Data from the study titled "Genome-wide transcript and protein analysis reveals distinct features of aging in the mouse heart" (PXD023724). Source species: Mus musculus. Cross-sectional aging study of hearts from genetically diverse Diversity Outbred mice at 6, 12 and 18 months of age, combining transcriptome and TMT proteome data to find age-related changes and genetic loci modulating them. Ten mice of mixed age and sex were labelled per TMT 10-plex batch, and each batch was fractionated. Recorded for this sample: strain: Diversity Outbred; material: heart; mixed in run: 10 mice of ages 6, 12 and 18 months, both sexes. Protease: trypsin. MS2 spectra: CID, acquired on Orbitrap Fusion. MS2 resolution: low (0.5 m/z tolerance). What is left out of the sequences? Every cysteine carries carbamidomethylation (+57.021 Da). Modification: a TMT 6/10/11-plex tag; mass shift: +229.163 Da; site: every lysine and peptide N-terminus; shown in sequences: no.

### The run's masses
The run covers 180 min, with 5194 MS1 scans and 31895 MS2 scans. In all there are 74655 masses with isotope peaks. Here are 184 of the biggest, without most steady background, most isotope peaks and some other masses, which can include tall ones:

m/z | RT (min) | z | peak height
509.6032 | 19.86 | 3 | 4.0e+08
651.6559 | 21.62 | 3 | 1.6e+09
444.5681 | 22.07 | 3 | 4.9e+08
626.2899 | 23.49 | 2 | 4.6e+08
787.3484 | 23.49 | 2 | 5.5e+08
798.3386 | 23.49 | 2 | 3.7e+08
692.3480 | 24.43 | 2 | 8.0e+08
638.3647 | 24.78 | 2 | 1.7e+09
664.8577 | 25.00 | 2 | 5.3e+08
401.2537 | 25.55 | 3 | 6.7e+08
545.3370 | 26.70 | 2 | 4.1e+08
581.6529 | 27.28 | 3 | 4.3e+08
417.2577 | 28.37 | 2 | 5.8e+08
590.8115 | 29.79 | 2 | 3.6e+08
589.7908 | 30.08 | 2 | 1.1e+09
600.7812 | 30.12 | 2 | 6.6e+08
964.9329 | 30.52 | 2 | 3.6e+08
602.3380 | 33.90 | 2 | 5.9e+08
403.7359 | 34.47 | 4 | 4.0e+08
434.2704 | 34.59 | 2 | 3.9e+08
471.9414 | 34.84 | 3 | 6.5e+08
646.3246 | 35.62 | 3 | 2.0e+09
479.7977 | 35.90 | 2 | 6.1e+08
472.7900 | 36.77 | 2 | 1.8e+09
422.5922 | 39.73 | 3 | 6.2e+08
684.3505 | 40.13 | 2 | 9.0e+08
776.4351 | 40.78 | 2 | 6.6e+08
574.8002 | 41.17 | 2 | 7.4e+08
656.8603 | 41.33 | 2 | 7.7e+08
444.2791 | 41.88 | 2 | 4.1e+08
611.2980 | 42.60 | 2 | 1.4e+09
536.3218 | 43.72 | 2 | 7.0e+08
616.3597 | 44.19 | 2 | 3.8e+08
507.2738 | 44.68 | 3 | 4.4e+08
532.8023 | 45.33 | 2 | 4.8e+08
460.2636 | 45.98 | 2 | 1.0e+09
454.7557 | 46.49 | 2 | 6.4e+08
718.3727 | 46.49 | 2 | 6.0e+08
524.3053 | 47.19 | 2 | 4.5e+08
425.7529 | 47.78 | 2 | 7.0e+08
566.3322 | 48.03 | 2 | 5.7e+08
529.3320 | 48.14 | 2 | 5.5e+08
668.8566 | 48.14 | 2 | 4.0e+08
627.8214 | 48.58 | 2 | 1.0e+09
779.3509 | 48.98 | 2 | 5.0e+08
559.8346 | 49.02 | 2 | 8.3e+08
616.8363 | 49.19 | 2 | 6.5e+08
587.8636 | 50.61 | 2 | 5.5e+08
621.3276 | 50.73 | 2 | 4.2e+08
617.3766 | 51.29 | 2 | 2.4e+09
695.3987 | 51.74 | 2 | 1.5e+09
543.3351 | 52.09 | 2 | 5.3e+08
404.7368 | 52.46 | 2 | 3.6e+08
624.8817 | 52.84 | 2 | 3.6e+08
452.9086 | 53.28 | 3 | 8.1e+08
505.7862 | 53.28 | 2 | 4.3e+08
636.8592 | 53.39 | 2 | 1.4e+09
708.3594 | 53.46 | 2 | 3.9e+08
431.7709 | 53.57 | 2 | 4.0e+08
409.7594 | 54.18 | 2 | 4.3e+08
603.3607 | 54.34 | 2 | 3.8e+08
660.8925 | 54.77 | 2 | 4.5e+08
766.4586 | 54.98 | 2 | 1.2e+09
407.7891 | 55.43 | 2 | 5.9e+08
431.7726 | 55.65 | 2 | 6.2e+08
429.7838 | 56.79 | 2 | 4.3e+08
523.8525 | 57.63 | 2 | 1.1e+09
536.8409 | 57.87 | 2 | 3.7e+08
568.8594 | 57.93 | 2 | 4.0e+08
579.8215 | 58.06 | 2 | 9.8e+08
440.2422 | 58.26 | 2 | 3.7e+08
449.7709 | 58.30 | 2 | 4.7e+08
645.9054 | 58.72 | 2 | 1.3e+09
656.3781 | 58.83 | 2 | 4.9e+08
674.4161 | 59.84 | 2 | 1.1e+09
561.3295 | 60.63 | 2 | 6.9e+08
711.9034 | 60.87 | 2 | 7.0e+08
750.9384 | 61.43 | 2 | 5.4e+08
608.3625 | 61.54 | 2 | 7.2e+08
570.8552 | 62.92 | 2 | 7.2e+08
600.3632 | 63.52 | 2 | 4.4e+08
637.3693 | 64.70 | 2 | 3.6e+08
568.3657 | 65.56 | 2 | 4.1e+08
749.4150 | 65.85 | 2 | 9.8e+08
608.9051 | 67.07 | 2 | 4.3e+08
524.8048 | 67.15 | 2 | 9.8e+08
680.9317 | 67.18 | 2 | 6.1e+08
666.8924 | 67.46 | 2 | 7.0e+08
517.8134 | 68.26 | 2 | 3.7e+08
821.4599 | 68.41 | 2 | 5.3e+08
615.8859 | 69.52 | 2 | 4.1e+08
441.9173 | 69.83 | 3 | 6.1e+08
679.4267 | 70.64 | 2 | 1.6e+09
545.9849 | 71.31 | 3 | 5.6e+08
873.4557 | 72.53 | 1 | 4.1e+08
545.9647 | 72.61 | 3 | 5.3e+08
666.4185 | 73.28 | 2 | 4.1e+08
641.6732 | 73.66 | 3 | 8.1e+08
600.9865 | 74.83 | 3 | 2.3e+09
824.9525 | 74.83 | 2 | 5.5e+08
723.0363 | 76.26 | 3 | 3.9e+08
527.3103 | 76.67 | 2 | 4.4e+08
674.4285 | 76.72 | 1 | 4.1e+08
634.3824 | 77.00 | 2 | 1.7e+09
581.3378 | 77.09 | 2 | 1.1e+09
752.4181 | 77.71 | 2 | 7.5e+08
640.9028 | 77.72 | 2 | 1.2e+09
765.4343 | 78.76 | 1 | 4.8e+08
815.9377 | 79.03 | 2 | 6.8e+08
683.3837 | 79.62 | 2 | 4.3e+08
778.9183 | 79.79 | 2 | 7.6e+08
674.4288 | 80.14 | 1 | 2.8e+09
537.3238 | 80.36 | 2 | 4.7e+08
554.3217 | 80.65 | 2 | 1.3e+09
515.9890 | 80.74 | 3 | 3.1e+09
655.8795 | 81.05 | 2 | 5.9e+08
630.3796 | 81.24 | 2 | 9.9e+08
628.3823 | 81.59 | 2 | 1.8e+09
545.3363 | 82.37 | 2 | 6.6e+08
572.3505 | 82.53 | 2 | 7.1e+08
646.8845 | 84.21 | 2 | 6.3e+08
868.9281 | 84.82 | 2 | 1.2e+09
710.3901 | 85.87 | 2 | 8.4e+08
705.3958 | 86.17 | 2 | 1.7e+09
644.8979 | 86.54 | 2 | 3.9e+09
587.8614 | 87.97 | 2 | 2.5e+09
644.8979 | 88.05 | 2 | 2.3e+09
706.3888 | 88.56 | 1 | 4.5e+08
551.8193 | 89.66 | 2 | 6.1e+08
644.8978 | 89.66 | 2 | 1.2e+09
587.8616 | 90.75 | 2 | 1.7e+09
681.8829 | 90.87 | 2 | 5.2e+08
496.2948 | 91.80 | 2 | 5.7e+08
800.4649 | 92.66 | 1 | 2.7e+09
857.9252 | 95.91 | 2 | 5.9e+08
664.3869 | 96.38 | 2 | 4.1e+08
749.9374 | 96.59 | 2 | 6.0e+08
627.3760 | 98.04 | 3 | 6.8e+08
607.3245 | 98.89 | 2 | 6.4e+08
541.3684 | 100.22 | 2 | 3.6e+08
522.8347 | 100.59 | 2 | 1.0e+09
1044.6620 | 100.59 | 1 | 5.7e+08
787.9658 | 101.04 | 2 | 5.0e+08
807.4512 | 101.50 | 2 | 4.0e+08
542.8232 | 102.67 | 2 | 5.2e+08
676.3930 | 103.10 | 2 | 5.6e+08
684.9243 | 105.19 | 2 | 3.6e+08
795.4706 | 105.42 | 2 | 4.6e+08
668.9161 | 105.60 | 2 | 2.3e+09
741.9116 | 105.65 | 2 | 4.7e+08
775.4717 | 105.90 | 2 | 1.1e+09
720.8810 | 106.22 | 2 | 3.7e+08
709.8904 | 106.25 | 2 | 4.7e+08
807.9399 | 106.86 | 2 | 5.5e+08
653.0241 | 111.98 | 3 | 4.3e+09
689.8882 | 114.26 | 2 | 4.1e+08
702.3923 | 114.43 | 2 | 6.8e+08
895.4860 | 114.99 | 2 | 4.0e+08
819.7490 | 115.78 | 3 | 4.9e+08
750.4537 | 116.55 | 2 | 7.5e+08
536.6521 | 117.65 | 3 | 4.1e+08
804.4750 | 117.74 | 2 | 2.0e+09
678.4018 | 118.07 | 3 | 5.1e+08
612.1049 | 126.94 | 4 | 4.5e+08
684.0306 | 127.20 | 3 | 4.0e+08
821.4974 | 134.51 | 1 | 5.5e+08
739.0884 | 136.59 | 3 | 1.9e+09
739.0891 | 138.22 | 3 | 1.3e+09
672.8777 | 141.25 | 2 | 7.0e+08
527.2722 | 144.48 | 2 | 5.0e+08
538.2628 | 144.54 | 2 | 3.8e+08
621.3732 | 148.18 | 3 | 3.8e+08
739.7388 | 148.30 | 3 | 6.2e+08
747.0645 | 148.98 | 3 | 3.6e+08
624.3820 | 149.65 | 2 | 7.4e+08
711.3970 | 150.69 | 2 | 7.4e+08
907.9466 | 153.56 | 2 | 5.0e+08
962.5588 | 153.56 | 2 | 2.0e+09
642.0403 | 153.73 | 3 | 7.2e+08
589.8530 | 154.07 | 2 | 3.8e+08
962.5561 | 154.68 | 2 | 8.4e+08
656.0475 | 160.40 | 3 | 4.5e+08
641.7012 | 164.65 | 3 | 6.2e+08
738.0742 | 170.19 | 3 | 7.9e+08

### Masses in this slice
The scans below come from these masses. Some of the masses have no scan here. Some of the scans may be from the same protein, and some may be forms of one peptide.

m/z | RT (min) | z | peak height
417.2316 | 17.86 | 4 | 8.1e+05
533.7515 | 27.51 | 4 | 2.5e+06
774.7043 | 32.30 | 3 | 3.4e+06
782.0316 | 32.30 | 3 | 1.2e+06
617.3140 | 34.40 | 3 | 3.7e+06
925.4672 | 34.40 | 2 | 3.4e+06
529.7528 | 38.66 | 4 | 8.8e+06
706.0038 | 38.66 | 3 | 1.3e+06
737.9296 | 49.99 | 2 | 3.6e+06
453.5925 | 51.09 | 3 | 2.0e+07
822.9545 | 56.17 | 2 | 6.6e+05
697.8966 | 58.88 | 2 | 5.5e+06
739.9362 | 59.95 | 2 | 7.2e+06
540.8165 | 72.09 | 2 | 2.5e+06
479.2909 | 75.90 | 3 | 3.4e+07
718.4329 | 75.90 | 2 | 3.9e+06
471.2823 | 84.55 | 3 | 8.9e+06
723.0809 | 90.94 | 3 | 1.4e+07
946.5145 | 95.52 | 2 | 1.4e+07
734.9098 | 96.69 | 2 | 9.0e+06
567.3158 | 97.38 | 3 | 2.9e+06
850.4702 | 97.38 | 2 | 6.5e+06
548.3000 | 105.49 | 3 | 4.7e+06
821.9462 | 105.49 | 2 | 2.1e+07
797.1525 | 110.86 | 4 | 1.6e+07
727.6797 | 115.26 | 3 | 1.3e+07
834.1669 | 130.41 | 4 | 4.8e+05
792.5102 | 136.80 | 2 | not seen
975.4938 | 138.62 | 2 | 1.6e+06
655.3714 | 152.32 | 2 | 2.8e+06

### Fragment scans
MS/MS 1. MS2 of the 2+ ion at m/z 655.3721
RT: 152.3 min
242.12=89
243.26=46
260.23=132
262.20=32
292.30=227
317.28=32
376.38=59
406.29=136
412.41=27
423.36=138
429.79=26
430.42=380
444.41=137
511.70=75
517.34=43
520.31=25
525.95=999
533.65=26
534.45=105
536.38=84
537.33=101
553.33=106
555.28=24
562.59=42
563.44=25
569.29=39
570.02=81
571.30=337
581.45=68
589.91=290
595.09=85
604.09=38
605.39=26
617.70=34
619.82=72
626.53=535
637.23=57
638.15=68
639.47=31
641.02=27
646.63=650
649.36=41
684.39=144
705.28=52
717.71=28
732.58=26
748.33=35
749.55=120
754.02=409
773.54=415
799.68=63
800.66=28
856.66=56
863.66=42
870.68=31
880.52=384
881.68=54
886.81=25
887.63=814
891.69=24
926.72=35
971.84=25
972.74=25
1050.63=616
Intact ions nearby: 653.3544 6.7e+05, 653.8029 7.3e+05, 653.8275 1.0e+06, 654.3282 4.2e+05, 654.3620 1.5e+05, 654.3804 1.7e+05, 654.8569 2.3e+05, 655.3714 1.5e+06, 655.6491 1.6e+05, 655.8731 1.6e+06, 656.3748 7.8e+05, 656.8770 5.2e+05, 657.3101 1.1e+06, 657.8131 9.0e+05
Peak assignments: y2+ +QL at 260.23; y3+ +Y at 423.36; y4+ +N at 537.33; y5+ +F at 684.39; y7+ +PV at 880.52; b1+ +S at 317.28; b2+ +I at 430.42; b4+ +PV at 626.53; b5+ +F at 773.54; b6+ +N at 887.63; b7+ +Y at 1050.63; y2-H2O+ at 242.12; y3-NH3+ at 406.29; y4-NH3+ at 520.31; b2-H2O+ at 412.41; p-H2O++ at 646.63; y7+ isotope at 881.68
Peptide: SIPVFNYQL [99%]

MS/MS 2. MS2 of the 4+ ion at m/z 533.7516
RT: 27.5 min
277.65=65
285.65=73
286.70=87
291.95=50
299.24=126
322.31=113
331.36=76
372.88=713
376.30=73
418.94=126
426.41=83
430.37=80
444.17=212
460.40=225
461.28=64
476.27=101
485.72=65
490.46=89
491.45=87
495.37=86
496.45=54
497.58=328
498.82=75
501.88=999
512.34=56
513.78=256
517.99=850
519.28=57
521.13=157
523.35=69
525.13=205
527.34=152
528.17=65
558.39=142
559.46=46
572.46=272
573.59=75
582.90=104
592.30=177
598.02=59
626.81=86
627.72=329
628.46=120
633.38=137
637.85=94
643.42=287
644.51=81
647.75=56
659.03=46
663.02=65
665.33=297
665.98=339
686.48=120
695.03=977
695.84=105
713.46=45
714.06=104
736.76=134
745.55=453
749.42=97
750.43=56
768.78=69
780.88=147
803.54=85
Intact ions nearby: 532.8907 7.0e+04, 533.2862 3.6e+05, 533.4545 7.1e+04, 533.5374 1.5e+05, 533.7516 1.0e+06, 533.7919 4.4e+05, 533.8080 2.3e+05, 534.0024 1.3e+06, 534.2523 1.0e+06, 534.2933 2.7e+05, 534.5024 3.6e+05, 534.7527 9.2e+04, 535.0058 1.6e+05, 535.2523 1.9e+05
Peak assignments: y3+ +GVR at 331.36; y4+ +E at 460.40; y6++ +FH at 372.88; y9++ +GHD at 527.34; y11++ +M(ox)E at 665.33; y12++ +C at 745.55; y12+++ at 497.58; y13++ +A at 780.88; y13+++ at 521.13; b3+ +ITQ at 572.46; b4+ +A at 643.42; b5+ +C at 803.54; b10++ at 695.03; b2-H2O+ at 426.41; b2+ or y11+++ at 444.17; y4+ isotope at 461.28; b3+ isotope at 573.59; b4+ isotope at 644.51
Peptide: ITQACM(ox)EGHDFHEGVR [99%]

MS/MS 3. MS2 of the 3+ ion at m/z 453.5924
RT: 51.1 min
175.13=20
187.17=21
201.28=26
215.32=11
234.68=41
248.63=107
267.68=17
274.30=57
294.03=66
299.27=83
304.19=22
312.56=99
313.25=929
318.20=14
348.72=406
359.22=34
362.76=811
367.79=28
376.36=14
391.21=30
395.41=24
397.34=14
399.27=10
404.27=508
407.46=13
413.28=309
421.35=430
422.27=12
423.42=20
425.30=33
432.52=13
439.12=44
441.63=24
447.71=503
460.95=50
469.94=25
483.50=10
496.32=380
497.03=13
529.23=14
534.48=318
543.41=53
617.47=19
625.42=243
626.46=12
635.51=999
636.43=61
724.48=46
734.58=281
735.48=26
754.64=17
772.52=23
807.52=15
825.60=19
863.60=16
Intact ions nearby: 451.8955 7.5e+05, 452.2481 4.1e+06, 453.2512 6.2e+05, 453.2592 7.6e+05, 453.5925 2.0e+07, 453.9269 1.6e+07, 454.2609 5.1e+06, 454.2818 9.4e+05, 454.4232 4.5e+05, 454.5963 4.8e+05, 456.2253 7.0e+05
Peak assignments: y2+ +VR at 274.30; y3+ +F at 421.35; y4+ +I at 534.48; y5+ +T at 635.51; y6+ +V at 734.58; y6++ at 367.79; y7+ +E at 863.60; b1+ +E at 359.22; b2+ +H at 496.32; b2++ at 248.63; b3+ +E at 625.42; b3++ at 313.25; b4+ +V at 724.48; b4++ at 362.76; b5++ +T at 413.28; b6++ +I at 469.94; b7++ +F at 543.41; y7-H2O++ at 423.42; b6-H2O++ at 460.95; b5-H2O++ or y3-NH3+ at 404.27; p-H2O+++ at 447.71; y3+ isotope at 422.27; b3+ isotope at 626.46; y5+ isotope at 636.43; y6+ isotope at 735.48
Peptide: EHEVTIFVR [99%]

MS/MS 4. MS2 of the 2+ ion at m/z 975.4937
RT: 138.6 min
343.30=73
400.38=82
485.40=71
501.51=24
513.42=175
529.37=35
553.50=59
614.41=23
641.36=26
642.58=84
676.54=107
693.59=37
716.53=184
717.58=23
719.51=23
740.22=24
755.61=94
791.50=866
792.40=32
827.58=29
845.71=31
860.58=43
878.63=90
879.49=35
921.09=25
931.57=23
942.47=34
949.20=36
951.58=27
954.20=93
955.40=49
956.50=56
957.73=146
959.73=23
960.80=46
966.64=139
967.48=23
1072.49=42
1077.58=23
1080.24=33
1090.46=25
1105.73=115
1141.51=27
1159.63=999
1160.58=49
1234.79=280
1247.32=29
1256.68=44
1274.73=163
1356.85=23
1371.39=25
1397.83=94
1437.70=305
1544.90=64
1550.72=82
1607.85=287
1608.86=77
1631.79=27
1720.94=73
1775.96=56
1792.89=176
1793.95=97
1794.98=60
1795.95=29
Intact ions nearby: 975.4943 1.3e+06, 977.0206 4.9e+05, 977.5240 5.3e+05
Peak assignments: y5+ at 553.50; y6+ +Y at 716.53; y9+ +VQE at 1072.49; y10+ +S at 1159.63; y11+ +D at 1274.73; y12+ +Y at 1437.70; y12++ at 719.51; y13+ +L at 1550.72; y14+ +G at 1607.85; b1+ +I at 343.30; b2+ +G at 400.38; b3+ +L at 513.42; b4+ +Y at 676.54; b5+ +D at 791.50; b6+ +S at 878.63; b8+ +VQ at 1105.73; b9+ +E at 1234.79; b10+ +Y at 1397.83; b11+ +F at 1544.90; b12+ +S at 1631.79; b14+ +SG at 1775.96; y7-H2O+ at 827.58; y8-NH3+ at 956.50; y11-H2O+ at 1256.68; b6-H2O+ at 860.58; b7-H2O+ at 959.73; a3+ at 485.40; p-H2O++ at 966.64; y6+ isotope at 717.58; b5+ isotope at 792.40; b6+ isotope at 879.49; y10+ isotope at 1160.58; y14+ isotope at 1608.86
Peptide: IGLYDSVQEYFSSGR [99%]

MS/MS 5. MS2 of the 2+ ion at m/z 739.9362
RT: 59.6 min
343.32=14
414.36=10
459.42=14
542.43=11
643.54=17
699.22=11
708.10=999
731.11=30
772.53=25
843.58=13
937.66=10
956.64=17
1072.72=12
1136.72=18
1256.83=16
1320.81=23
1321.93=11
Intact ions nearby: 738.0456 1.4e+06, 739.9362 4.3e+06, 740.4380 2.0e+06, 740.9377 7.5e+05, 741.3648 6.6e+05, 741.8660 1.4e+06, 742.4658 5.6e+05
Peak assignments: b1+ +L at 343.32; b2+ +A at 414.36; b3+ +Q at 542.43; b4+ +T at 643.54; b5+ +E at 772.53; b6+ +A at 843.58; b7+ +L at 956.64; p-H2O++ at 731.11
Peptide: LAQTEALM(ox)K [90%]

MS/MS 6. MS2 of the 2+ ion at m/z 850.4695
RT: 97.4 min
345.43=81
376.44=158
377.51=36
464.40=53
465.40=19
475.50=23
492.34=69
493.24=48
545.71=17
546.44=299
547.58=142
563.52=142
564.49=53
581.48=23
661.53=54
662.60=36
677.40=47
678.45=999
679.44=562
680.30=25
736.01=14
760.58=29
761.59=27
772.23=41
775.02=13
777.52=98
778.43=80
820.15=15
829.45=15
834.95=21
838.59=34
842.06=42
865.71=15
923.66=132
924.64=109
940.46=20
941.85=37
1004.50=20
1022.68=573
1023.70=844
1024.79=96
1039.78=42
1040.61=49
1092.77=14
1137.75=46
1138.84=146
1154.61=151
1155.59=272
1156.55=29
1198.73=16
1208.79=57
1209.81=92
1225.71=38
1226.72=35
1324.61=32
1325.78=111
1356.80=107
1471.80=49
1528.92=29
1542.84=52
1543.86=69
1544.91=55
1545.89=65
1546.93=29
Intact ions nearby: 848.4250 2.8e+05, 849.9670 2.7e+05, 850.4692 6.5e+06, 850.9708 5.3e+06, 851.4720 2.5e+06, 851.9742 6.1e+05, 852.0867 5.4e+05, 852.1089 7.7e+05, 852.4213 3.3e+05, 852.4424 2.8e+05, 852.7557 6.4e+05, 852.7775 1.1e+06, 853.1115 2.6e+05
Peak assignments: y1+ +K at 376.44; y2+ +V at 475.50; y3+ +A at 546.44; y4+ +D at 661.53; y5+ +V at 760.58; y6+ +Y at 923.66; y7+ +V at 1022.68; y8+ +N(deam) at 1137.75; y9+ +A at 1208.79; b1+ +D at 345.43; b2+ +F at 492.34; b3+ +A at 563.52; b4+ +N(deam) at 678.45; b5+ +V at 777.52; b6+ +Y at 940.46; b7+ +V at 1039.78; b8+ +D at 1154.61; b9+ +A at 1225.71; a2+ at 464.40; y1+ isotope at 377.51; y3+ isotope at 547.58; b3+ isotope at 564.49; b4+ isotope at 679.44; b9+ isotope at 1226.72
Peptide: DFAN(deam)VYVDAVK [99%]

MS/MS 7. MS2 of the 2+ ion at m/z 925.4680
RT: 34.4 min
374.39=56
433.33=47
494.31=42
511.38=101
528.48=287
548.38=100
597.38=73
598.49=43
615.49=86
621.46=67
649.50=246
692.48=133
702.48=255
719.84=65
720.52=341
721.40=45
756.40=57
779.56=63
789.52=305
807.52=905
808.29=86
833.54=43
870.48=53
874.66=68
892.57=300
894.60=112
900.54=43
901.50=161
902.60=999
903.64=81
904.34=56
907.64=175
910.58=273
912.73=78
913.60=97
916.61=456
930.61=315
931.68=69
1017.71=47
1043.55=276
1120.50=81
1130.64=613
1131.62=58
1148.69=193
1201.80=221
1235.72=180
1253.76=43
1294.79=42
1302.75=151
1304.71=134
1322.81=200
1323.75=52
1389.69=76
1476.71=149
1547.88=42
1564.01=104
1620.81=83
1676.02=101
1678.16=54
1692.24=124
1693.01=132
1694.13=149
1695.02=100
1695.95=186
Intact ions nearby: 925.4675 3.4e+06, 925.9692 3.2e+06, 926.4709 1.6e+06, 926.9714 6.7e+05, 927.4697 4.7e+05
Peak assignments: y4+ at 528.48; y5+ +S at 615.49; y7+ +MS at 833.54; y8+ +P at 930.61; y9+ +L at 1043.55; y10+ +S at 1130.64; y11+ +A at 1201.80; y12+ +T at 1302.75; y13+ +S at 1389.69; y14+ +S at 1476.71; y15+ +S at 1564.01; b2+ +GS at 374.39; b4+ +SS at 548.38; b5+ +T at 649.50; b6+ +A at 720.52; b7+ +S at 807.52; b9+ +LP at 1017.71; b10+ +M at 1148.69; b11+ +S at 1235.72; b12+ +S at 1322.81; b14+ +PQ at 1547.88; b15+ +Q at 1676.02; y4-NH3+ at 511.38; y5-H2O+ at 597.38; y8-NH3+ at 913.60; b7-H2O+ at 789.52; b8-H2O+ at 902.60; b12-H2O+ at 1304.71; a3+ at 433.33; a5+ at 621.46; a6+ at 692.48; a7+ at 779.56; a8+ at 892.57; a12+ at 1294.79; y6+ or b6-H2O+ at 702.48; p-H2O++ at 916.61; b6+ isotope at 721.40; b8-H2O+ isotope at 903.64; y8+ isotope at 931.68; y10+ isotope at 1131.62; b12+ isotope at 1323.75
Peptide: GSSSTASLPMSSPQQR [99%]

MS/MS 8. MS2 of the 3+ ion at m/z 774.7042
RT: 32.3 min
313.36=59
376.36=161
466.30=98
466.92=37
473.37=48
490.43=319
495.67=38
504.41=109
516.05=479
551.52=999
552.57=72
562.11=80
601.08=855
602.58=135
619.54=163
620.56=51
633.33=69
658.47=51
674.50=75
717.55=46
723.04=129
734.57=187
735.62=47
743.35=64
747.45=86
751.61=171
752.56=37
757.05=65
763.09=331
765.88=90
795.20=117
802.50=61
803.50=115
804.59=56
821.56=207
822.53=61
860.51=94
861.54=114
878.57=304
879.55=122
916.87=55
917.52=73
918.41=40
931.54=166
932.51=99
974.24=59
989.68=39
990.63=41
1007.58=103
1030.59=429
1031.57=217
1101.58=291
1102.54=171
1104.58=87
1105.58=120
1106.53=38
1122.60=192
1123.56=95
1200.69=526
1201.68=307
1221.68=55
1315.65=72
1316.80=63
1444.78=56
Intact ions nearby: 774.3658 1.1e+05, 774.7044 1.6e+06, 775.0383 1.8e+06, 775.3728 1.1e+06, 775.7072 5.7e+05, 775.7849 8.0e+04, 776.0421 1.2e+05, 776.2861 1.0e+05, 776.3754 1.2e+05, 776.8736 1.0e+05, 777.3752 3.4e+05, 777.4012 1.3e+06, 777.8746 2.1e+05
Peak assignments: y1+ +K at 376.36; y2+ +N at 490.43; y3+ +E at 619.54; y4+ +D at 734.57; y5+ +S at 821.56; y6+ +G at 878.57; y7+ +E at 1007.58; y7++ at 504.41; y8+ +D at 1122.60; y8++ at 562.11; y9+ +V at 1221.68; b4+ at 674.50; b5+ +Q at 802.50; b6+ +E at 931.54; b6++ at 466.30; b7+ +V at 1030.59; b7++ at 516.05; b8+ +A at 1101.58; b8++ at 551.52; b9+ +V at 1200.69; b9++ at 601.08; b10+ +D at 1315.65; b10++ at 658.47; b11+ +E at 1444.78; b11++ at 723.04; b12++ +G at 751.61; b13++ +S at 795.20; y2-NH3+ at 473.37; y4-NH3+ at 717.55; y5-H2O+ at 803.50; y6-H2O+ at 860.51; y6-NH3+ at 861.54; y7-NH3+ at 990.63; y8-H2O+ at 1104.58; y8-NH3+ at 1105.58; y3+ isotope at 620.56; y4+ isotope at 735.62; y5+ isotope at 822.53; y6+ isotope at 879.55; b6+ isotope at 932.51; b7+ isotope at 1031.57; b8+ isotope at 1102.54; y8-NH3+ isotope at 1106.53; y8+ isotope at 1123.56; b9+ isotope at 1201.68; b10+ isotope at 1316.80
Peptide: EEGEQEVAVDEGSDENK [99%]

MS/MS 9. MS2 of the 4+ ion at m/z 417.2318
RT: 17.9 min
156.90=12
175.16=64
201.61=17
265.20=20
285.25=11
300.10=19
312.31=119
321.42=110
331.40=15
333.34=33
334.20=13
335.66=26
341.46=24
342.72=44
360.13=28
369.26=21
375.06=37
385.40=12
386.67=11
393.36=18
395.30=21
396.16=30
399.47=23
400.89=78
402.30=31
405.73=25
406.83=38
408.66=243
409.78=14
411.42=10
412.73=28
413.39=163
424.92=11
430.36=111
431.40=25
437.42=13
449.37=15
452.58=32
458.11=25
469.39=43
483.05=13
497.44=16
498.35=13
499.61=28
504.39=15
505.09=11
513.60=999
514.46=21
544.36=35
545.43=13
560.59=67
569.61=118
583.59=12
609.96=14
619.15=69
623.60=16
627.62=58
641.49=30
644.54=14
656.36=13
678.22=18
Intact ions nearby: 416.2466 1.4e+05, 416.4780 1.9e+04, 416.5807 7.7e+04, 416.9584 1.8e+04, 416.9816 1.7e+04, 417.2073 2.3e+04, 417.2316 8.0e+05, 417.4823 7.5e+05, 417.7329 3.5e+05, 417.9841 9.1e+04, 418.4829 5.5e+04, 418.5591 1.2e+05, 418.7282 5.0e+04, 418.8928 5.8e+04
Peak assignments: y1+ +R at 175.16; y2+ +H at 312.31; y3+ +T at 413.39; y4+ +M at 544.36; y5+ +P at 641.49; y5++ at 321.42; y9++ at 569.61; b2+ +TV at 430.36; b7++ at 513.60; b9++ +PM at 627.62; y3-H2O+ at 395.30; a2+ at 402.30; b2+ isotope at 431.40; y4+ isotope at 545.43
Peptide: TVVDRPQPMTHR [99%]

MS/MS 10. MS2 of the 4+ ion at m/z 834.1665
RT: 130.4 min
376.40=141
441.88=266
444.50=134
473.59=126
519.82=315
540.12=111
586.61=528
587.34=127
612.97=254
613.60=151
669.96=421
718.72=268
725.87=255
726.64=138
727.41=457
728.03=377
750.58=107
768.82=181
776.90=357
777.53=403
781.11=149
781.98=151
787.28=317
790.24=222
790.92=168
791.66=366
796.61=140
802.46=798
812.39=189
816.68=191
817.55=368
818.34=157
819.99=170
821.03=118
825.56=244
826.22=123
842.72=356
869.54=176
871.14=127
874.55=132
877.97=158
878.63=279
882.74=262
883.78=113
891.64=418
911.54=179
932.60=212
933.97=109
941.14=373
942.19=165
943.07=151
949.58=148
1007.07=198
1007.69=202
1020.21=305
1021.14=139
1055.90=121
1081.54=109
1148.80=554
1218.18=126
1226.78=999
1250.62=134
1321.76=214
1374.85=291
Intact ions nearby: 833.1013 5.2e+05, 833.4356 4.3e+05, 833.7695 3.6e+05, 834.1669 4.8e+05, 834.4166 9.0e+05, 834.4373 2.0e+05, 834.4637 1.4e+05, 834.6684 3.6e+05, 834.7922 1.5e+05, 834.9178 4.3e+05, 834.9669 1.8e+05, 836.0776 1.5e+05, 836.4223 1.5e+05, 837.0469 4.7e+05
Peak assignments: y1+ +K at 376.40; y3+ +PL at 586.61; y6++ +PAQ at 441.88; y7++ +R at 519.82; y8++ +W at 612.97; y9++ +N at 669.96; y10++ +D at 727.41; y11++ +V at 776.90; y12++ +M at 842.72; y13++ +A at 877.97; y15++ +EE at 1007.07; b6+ at 949.58; b9+ +EGD at 1250.62; b13++ at 826.22; b14++ +M at 891.64; b15++ +V at 941.14; b17++ +DN at 1055.90; b18++ +W at 1148.80; b19++ +R at 1226.78; b22++ +PAQ at 1374.85; b5-H2O+ at 802.46; y6+ or b14-H2O++ at 882.74; y9-NH3+ or b10+ at 1321.76
Peptide: TLNFN(deam)EEGDAEEAMVDNWRPAQPLK [55%] or TLN(deam)FNEEGDAEEAMVDNWRPAQPLK [40%]
The fragments leave the site open.

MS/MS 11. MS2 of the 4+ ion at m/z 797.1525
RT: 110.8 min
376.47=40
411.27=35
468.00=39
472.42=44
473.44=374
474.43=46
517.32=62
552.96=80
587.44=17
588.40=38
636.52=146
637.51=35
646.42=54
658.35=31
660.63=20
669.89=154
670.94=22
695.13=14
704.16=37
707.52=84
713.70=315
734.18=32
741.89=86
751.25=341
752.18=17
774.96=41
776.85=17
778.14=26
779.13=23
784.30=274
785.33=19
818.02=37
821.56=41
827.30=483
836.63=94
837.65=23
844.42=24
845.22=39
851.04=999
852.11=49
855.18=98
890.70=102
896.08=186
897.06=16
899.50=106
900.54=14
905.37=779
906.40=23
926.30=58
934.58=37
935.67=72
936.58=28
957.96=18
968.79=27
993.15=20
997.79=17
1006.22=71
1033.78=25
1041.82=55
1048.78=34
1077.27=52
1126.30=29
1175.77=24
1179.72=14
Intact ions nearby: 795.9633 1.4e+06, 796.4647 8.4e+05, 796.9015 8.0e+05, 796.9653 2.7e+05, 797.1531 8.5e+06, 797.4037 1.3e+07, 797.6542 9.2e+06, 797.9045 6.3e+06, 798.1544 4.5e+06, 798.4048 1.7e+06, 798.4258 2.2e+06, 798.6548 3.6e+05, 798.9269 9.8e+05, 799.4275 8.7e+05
Peak assignments: no ion series assigned
Peptide: unidentified

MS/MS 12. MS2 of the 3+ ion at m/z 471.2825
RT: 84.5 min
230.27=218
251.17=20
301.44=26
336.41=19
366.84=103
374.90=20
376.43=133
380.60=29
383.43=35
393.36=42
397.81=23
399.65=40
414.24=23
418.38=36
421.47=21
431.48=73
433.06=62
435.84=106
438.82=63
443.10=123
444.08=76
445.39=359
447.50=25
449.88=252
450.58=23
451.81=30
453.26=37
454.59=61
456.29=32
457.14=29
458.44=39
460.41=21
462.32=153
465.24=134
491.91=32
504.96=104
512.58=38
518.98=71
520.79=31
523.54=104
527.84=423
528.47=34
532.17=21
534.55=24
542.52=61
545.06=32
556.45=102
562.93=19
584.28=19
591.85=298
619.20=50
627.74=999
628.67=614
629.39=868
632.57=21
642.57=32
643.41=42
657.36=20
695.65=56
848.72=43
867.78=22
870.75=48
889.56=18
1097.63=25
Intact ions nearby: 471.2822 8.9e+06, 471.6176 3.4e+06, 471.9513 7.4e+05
Peak assignments: y1+ +K at 376.43; y2+ +F at 523.54; y5+ +PVE(na) at 870.75; y5++ at 435.84; y8++ +AAV at 556.45; b1+ +A at 301.44; b4+ +AAV at 542.52; b7+ +PVE(na) at 889.56; b7++ at 445.39; b8++ +F at 518.98
Peptide: AAAVPVEFK with a sodium ion in place of a proton (+21.982 Da); the site is not settled [40%]

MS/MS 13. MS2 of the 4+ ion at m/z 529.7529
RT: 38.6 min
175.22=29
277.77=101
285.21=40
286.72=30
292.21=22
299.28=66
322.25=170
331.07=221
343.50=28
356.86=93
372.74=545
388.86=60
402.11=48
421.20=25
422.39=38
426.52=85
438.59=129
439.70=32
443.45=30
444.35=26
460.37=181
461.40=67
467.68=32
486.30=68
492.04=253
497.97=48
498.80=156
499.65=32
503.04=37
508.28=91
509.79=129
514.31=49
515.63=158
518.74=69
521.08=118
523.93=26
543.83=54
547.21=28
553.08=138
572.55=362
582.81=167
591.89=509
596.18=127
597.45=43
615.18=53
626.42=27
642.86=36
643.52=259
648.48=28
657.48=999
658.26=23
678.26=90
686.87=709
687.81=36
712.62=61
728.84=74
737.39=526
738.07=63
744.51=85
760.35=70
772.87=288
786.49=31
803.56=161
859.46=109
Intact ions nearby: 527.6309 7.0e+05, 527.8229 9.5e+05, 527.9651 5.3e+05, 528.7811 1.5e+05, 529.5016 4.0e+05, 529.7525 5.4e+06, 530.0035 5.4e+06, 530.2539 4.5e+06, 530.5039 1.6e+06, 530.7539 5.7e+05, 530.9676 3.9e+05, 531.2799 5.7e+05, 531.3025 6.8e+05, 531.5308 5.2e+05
Compared with scan 2, this peptide measures about 15.99 Da lighter. The peaks in common include scan 2's b3+, b4+, b5+, y4+ and y6++. Shifted by that mass, divided by the ion's charge: scan 2's b10++ to 686.87, y11++ to 657.48, y12++ to 737.39, y12+++ to 492.04, y13++ to 772.87.
Peak assignments: y1+ +R at 175.22; y4+ +EGV at 460.37; y5+ +H at 597.45; y5++ at 299.28; y6+ +F at 744.51; y6++ at 372.74; y7+ +D at 859.46; y8++ +H at 498.80; y10++ +EG at 591.89; y11++ +M at 657.48; y11+++ at 438.59; y12++ +C at 737.39; y12+++ at 492.04; y13++ +A at 772.87; y13+++ at 515.63; b1+ +I at 343.50; b3+ +TQ at 572.55; b4+ +A at 643.52; b5+ +C at 803.56; b10++ at 686.87; b13+++ +FHE at 596.18; b4-NH3+ at 626.42; b5-NH3+ at 786.49; y4+ isotope at 461.40
Peptide: ITQACMEGHDFHEGVR [99%]

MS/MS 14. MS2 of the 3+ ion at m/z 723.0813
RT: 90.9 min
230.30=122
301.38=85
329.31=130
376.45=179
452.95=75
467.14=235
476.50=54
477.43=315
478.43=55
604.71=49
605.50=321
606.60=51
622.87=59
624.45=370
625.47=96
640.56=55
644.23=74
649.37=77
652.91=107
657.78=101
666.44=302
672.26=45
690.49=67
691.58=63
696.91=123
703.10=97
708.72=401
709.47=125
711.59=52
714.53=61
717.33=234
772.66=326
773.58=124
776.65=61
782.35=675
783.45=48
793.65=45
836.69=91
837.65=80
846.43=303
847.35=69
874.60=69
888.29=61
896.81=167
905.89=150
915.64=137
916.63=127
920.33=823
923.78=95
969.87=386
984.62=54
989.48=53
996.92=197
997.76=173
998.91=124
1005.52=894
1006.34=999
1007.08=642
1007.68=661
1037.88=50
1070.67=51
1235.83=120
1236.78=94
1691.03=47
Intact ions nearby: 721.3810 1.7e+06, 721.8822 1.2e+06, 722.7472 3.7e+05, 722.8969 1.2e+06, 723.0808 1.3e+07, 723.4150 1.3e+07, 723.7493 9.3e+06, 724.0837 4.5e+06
Peak assignments: y1+ +K at 376.45; y2+ +T at 477.43; y3+ +F at 624.45; y5+ +IV at 836.69; y6+ +S at 923.78; y7+ +N at 1037.88; y9+ +PT at 1235.83; y10++ +R at 696.91; y12++ +GN at 782.35; y14++ +FE at 920.33; b1+ +V at 329.31; b2+ +F at 476.50; b3+ +E at 605.50; b5+ +GN at 776.65; b6++ +R at 467.14; b9++ +PTN at 622.87; b10++ +S at 666.44; b12++ +IV at 772.66; b13+ +F at 1691.03; b14++ +T at 896.81; b6-NH3+ at 915.64; a1+ at 301.38; b10-H2O++ or b10-NH3++ at 657.78; y13++ or b13++ at 846.43; p-H2O+++ at 717.33; y2+ isotope at 478.43; b3+ isotope at 606.60; y3+ isotope at 625.47; y9+ isotope at 1236.78
Peptide: VFEGNRPTNSIVFTK [99%]

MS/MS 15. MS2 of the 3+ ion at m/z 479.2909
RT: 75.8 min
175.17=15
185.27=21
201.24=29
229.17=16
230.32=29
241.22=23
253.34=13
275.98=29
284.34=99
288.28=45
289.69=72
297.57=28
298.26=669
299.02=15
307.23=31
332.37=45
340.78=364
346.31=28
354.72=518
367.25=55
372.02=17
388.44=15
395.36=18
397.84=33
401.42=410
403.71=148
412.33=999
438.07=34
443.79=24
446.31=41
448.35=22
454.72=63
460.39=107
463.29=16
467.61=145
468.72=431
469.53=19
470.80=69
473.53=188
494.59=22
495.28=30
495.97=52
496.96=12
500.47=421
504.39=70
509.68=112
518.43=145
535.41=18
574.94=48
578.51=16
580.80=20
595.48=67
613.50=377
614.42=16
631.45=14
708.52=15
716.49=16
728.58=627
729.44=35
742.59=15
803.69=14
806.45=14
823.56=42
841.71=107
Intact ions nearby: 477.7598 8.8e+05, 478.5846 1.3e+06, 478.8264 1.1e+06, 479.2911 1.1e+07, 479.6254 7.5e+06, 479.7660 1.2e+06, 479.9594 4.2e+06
Peak assignments: y2+ +IR at 288.28; y3+ +I at 401.42; y3++ at 201.24; y4+ +V at 500.47; y5+ +L at 613.50; y5++ at 307.23; y6+ +D at 728.58; y7+ +L at 841.71; b1+ +H at 367.25; b2++ +N at 241.22; b3+ +N at 595.48; b3++ at 298.26; b4++ +L at 354.72; b5+ +D at 823.56; b5++ at 412.33; b6++ +L at 468.72; b7++ +V at 518.43; b8++ +I at 574.94; b7-H2O++ at 509.68; p-H2O+++ at 473.53; y5+ isotope at 614.42; y6+ isotope at 729.44
Peptide: HNNLDLVIIR [99%]

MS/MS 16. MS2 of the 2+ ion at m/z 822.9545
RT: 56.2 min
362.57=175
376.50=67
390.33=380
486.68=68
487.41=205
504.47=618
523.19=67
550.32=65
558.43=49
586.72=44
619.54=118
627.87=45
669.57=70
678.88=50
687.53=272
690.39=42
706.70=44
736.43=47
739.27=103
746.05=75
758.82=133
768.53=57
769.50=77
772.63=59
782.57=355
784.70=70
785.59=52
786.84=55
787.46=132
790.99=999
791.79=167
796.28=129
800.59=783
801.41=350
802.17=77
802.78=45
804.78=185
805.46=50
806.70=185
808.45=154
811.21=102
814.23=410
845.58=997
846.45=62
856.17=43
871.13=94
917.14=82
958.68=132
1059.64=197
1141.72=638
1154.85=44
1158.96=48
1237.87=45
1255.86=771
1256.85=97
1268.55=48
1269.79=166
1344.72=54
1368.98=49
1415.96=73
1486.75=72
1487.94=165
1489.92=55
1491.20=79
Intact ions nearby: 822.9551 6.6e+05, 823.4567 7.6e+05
Peak assignments: y1+ +K at 376.50; y2+ +Q at 504.47; y3+ +D at 619.54; y5+ +PE at 845.58; y6+ +I at 958.68; y7+ +T at 1059.64; y9+ +PV at 1255.86; b1+ +C at 390.33; b2+ +P at 487.41; b4+ +VT at 687.53; b5+ +I at 800.59; b8+ +PED at 1141.72; b9+ +Q at 1269.79; y9-H2O+ at 1237.87; b4-H2O+ at 669.57; b5-H2O+ at 782.57; a3+ at 558.43; a5+ at 772.63; p-H2O++ at 814.23; b5+ isotope at 801.41; y5+ isotope at 846.45; y9+ isotope at 1256.85
Peptide: CPVTIPEDQK [99%]

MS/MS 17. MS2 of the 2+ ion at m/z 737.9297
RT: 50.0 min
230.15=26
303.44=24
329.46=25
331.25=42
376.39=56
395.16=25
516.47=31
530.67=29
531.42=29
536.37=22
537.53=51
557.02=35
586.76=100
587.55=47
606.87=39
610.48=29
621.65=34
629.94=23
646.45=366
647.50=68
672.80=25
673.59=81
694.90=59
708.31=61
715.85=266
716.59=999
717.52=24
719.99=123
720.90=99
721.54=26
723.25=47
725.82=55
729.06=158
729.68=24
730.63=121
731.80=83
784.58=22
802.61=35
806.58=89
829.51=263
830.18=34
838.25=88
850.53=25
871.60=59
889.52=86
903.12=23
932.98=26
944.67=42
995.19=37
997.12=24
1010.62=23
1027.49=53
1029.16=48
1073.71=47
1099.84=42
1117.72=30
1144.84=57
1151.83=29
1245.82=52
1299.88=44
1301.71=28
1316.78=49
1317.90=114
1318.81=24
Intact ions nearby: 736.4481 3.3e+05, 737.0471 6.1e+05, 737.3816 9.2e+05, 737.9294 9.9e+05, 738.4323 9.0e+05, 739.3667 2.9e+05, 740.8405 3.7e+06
Peak assignments: y1+ +K at 376.39; y4+ +SPL at 673.59; y5+ +G at 730.63; y6+ +V at 829.51; y7+ +D at 944.67; y8+ +E at 1073.71; y8++ at 537.53; y9+ +A at 1144.84; b1+ +T at 331.25; b3+ +AE at 531.42; b4+ +D at 646.45; b6+ +VG at 802.61; b7+ +S at 889.52; b9+ +PL at 1099.84; b6-H2O+ at 784.58; b7-H2O+ at 871.60; a1+ at 303.44; p-H2O++ at 729.06; b4+ isotope at 647.50
Peptide: TAEDVGSPLK [99%]

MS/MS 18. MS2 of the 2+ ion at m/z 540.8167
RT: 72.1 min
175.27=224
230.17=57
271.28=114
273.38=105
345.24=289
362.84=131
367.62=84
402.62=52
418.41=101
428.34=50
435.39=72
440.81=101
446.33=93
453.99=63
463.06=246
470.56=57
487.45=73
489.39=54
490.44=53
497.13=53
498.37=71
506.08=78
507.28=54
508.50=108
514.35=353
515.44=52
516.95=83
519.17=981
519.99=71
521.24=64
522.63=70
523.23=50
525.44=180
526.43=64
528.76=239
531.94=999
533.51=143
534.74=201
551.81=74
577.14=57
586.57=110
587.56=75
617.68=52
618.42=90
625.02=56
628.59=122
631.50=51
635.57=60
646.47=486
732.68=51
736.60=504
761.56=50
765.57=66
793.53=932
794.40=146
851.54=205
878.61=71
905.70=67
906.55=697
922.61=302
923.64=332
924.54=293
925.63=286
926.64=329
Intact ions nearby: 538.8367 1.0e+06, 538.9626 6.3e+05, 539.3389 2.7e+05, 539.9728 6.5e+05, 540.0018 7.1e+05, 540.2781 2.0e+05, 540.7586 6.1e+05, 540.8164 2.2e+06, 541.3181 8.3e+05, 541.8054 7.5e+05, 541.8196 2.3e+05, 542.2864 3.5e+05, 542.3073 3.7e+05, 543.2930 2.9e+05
Peak assignments: y1+ +R at 175.27; y3+ +FL at 435.39; y5+ +SL at 635.57; y6+ +T at 736.60; b1+ +D at 345.24; b2+ +T at 446.33; b3+ +S at 533.51; b4+ +L at 646.47; b5+ +F at 793.53; b6+ +L at 906.55; y2-NH3+ at 271.28; b2-H2O+ at 428.34; b4-H2O+ at 628.59; a5+ at 765.57; a6+ at 878.61; a2+ or y3-NH3+ at 418.41; y5-NH3+ or a4+ at 618.42; p-H2O++ at 531.94; b5+ isotope at 794.40
Peptide: DTSLFLR [99%]

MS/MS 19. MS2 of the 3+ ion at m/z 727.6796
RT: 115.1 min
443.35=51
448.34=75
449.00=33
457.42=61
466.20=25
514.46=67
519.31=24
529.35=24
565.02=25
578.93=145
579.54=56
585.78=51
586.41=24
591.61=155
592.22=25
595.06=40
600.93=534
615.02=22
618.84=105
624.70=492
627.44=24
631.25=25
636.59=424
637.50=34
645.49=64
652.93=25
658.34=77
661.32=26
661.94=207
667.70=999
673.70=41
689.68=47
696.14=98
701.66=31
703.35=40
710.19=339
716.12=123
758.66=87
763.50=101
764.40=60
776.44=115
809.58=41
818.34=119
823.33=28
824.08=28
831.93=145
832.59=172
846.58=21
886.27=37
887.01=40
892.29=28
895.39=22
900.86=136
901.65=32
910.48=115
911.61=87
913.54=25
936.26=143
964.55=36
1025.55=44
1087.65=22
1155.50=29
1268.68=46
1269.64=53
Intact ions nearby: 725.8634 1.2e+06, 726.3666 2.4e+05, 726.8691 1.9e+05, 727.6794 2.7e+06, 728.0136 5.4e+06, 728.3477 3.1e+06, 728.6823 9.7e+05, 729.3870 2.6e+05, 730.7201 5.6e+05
Peak assignments: y4+ at 519.31; y6+ +PF at 763.50; y7+ +F at 910.48; y8+ +D at 1025.55; y10+ +NE at 1268.68; y11++ +H at 703.35; y14++ +AAS at 818.34; b5+ at 689.68; b6+ +S at 776.44; b7+ +H at 913.54; b8++ +N at 514.46; b9++ +E at 578.93; b10++ +D at 636.59; b11++ +F at 710.19; b12++ +P at 758.66; b13++ +F at 831.93; b14++ +H at 900.86; b14+++ at 600.93; b15++ +A at 936.26; b15+++ at 624.70; b16+++ +E at 667.70; y6+ isotope at 764.40
Peptide: GLFAASHNEDFPFHAEY [99%]

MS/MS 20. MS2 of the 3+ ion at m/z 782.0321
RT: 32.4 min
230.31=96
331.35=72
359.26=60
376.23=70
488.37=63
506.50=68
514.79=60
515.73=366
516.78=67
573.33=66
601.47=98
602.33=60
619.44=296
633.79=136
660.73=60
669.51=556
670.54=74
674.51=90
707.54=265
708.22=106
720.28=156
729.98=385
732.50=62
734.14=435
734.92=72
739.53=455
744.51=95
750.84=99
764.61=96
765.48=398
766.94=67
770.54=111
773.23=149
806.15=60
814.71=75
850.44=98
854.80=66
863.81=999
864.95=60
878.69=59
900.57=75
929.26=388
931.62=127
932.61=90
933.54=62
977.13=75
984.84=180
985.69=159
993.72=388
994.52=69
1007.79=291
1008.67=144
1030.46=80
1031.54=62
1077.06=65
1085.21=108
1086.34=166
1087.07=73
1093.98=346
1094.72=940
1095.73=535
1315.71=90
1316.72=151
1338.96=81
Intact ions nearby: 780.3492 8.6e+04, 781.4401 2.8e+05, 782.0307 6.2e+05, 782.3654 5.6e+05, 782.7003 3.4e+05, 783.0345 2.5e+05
Relative to scan 8, this peptide measures about 21.98 Da heavier. The peaks in common include scan 8's b4+, b6+, b7+, y1+, y3+, y6+ and y7+. Moved by the same mass, divided by the ion's charge: that scan's b10++ to 669.51, b11++ to 734.14, b13++ to 806.15.
Peak assignments: y1+ +K at 376.23; y3+ +EN at 619.44; y6+ +GSD at 878.69; y7+ +E at 1007.79; y11++ at 707.54; y14++ +EQE at 900.57; y15++ +G at 929.26; y16++ +E at 993.72; b1+ +E at 359.26; b2+ +E at 488.37; b4+ +GE at 674.51; b6+ +QE at 931.62; b7+ +V at 1030.46; b10++ +AVD(na) at 669.51; b11++ +E at 734.14; b13++ +GS at 806.15; b14++ +D at 863.81; a1+ at 331.35; y16-H2O++ or b16++ at 984.84; b6+ isotope at 932.61; y7+ isotope at 1008.67; b7+ isotope at 1031.54
Peptide: EEGEQEVAVDEGSDENK with a sodium ion in place of a proton (+21.982 Da); the site is not settled [90%]

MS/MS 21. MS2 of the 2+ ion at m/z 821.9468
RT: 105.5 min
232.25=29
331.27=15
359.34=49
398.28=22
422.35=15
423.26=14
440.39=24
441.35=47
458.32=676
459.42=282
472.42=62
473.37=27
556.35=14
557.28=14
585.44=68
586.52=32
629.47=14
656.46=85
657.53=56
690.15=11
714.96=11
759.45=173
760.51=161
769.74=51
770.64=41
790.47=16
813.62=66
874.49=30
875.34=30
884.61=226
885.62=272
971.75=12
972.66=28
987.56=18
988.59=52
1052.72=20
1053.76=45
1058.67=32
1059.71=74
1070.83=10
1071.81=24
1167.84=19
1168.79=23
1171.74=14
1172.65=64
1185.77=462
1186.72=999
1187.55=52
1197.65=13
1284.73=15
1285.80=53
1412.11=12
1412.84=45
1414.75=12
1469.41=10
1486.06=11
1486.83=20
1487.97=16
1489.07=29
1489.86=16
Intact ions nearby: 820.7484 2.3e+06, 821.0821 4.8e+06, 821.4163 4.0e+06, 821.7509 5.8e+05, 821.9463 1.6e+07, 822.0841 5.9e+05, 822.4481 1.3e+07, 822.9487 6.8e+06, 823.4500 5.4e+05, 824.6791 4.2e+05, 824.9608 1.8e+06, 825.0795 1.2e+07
Peak assignments: y2+ +GR at 232.25; y4+ +PE at 458.32; y7+ +SVD at 759.45; y8+ +D at 874.49; y10+ +AL at 1058.67; b1+ +E at 359.34; b2+ +L at 472.42; b3+ +L at 585.44; b4+ +A at 656.46; b5+ +L at 769.74; b6+ +D at 884.61; b9+ +SVD at 1185.77; y4-H2O+ at 440.39; y4-NH3+ at 441.35; b8-H2O+ at 1052.72; a1+ at 331.27; y4+ isotope at 459.42; b2+ isotope at 473.37
Peptide: ELLALDSVDPEGR [99%]

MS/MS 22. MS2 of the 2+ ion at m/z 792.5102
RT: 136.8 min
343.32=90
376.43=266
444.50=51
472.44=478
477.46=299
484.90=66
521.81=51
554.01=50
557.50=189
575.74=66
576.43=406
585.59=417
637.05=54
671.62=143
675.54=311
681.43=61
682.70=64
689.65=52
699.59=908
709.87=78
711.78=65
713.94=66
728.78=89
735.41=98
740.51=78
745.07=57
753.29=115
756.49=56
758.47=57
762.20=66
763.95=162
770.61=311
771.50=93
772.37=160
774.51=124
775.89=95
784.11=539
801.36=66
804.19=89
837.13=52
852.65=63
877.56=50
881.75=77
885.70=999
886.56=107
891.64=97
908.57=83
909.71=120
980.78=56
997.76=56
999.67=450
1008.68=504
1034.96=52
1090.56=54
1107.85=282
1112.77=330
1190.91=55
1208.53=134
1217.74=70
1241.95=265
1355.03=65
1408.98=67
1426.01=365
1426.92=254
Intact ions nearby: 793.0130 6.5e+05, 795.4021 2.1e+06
Peak assignments: y1+ +K at 376.43; y2+ +T at 477.46; y3+ +V at 576.43; y4+ +V at 675.54; y6+ +PL at 885.70; y7+ +N at 999.67; y8+ +I at 1112.77; y9+ +E at 1241.95; b1+ +L at 343.32; b2+ +E at 472.44; b3+ +I at 585.59; b4+ +N at 699.59; b6+ +PL at 909.71; b7+ +V at 1008.68; b8+ +V at 1107.85; b4-H2O+ at 681.43; b6-H2O+ at 891.64; b9-H2O+ at 1190.91; a2+ at 444.50; a3+ at 557.50; a4+ at 671.62; a6+ at 881.75; a7+ at 980.78; y6+ isotope at 886.56
Peptide: LEINPLVVTK [99%]

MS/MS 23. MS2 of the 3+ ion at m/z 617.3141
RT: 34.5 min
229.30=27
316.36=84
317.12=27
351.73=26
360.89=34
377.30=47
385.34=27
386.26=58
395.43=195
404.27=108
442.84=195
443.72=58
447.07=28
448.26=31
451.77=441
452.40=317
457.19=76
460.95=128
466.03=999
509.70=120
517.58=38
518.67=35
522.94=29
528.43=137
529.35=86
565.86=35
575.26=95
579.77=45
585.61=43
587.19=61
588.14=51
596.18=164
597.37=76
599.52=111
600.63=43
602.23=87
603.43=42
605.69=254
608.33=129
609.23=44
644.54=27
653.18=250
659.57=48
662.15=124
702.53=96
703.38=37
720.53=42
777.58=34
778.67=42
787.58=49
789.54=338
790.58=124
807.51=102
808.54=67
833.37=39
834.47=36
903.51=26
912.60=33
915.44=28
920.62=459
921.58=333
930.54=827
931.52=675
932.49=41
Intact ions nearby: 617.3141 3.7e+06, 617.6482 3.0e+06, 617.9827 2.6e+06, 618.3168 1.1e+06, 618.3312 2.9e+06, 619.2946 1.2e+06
The same neutral mass as scan 7, at another charge and at about the same time. The peaks in common include scan 7's b6+, b7+, y4+ and y8+.
Peak assignments: y4+ at 528.43; y6+ +SS at 702.53; y8+ +PM at 930.54; y8++ at 466.03; b6+ at 720.53; b7+ +S at 807.51; b7++ at 404.27; b8+ +L at 920.62; b8++ at 460.95; b9++ +P at 509.70; b10++ +M at 575.26; b12++ +SS at 662.15; b7-H2O+ at 789.54; b8-H2O++ at 451.77; b12-H2O++ at 653.18; y6+ isotope at 703.38; b7-H2O+ isotope at 790.58; b7+ isotope at 808.54; b8+ isotope at 921.58
Peptide: GSSSTASLPMSSPQQR [90%]

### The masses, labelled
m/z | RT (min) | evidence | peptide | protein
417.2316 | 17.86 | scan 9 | TVVDRPQPMTHR | Bag3
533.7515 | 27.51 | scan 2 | ITQACM(ox)EGHDFHEGVR | Hibch
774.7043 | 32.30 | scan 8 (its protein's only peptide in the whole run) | EEGEQEVAVDEGSDENK | Hmgn5 (rests on one peptide)
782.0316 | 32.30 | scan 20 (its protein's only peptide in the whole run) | EEGEQEVAVDEGSDENK and a sodium ion in place of a proton (+21.982 Da), position not fixed by the fragments | Hmgn5 (rests on one peptide)
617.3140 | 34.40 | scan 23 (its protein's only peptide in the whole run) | GSSSTASLPMSSPQQR | Popdc1 (rests on one peptide)
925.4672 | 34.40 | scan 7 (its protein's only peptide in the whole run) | GSSSTASLPMSSPQQR | Popdc1 (rests on one peptide)
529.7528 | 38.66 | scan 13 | ITQACMEGHDFHEGVR | Hibch
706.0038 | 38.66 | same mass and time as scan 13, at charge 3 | ITQACMEGHDFHEGVR | Hibch
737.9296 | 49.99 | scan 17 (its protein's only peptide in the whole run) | TAEDVGSPLK | Itga3 (rests on one peptide)
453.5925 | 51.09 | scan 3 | EHEVTIFVR | Acly
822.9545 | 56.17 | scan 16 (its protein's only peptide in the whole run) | CPVTIPEDQK | Parn (rests on one peptide)
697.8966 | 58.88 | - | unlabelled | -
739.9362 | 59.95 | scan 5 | LAQTEALM(ox)K | Gpi
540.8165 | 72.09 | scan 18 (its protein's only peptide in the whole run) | DTSLFLR | Lipe (rests on one peptide)
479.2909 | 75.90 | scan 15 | HNNLDLVIIR | Idh3b
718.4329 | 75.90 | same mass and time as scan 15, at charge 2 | HNNLDLVIIR | Idh3b
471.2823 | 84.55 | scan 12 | AAAVPVEFK with a sodium ion in place of a proton (+21.982 Da); the site is not settled (only a guess) | Idh3b, if the peptide is right
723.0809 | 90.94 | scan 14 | VFEGNRPTNSIVFTK | Gpi
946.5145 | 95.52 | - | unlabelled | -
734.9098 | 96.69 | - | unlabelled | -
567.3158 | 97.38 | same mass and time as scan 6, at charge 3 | DFAN(deam)VYVDAVK | Apoa1
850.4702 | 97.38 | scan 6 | DFAN(deam)VYVDAVK | Apoa1
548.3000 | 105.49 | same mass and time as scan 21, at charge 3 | ELLALDSVDPEGR | Bag3
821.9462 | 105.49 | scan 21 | ELLALDSVDPEGR | Bag3
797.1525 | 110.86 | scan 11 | unlabelled | -
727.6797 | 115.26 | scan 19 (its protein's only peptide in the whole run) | GLFAASHNEDFPFHAEY | Akr1b10 (rests on one peptide)
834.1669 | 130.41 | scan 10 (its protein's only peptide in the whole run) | TLNFN(deam)EEGDAEEAMVDNWRPAQPLK (site uncertain) | Ca2 (rests on one peptide)
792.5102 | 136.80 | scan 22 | LEINPLVVTK | Acly
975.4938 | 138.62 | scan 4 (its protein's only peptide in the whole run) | IGLYDSVQEYFSSGR | Ucp1 (rests on one peptide)
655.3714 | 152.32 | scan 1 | SIPVFNYQL | Ephx2

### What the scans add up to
- Scans 3 and 22: 2 peptides of ATP-citrate synthase (Acly, Q91V92). These scans cover residues 200-209 and 370-378 of its 1091 residues.
- Scans 5 and 14: 2 peptides of Glucose-6-phosphate isomerase (Gpi, P06745). These scans cover residues 430-438 and 467-481 of its 558 residues.
- Scans 9 and 21: 2 peptides of BAG family molecular chaperone regulator 3 (Bag3, Q9JLV1). These scans cover residues 303-314 and 466-478 of its 577 residues.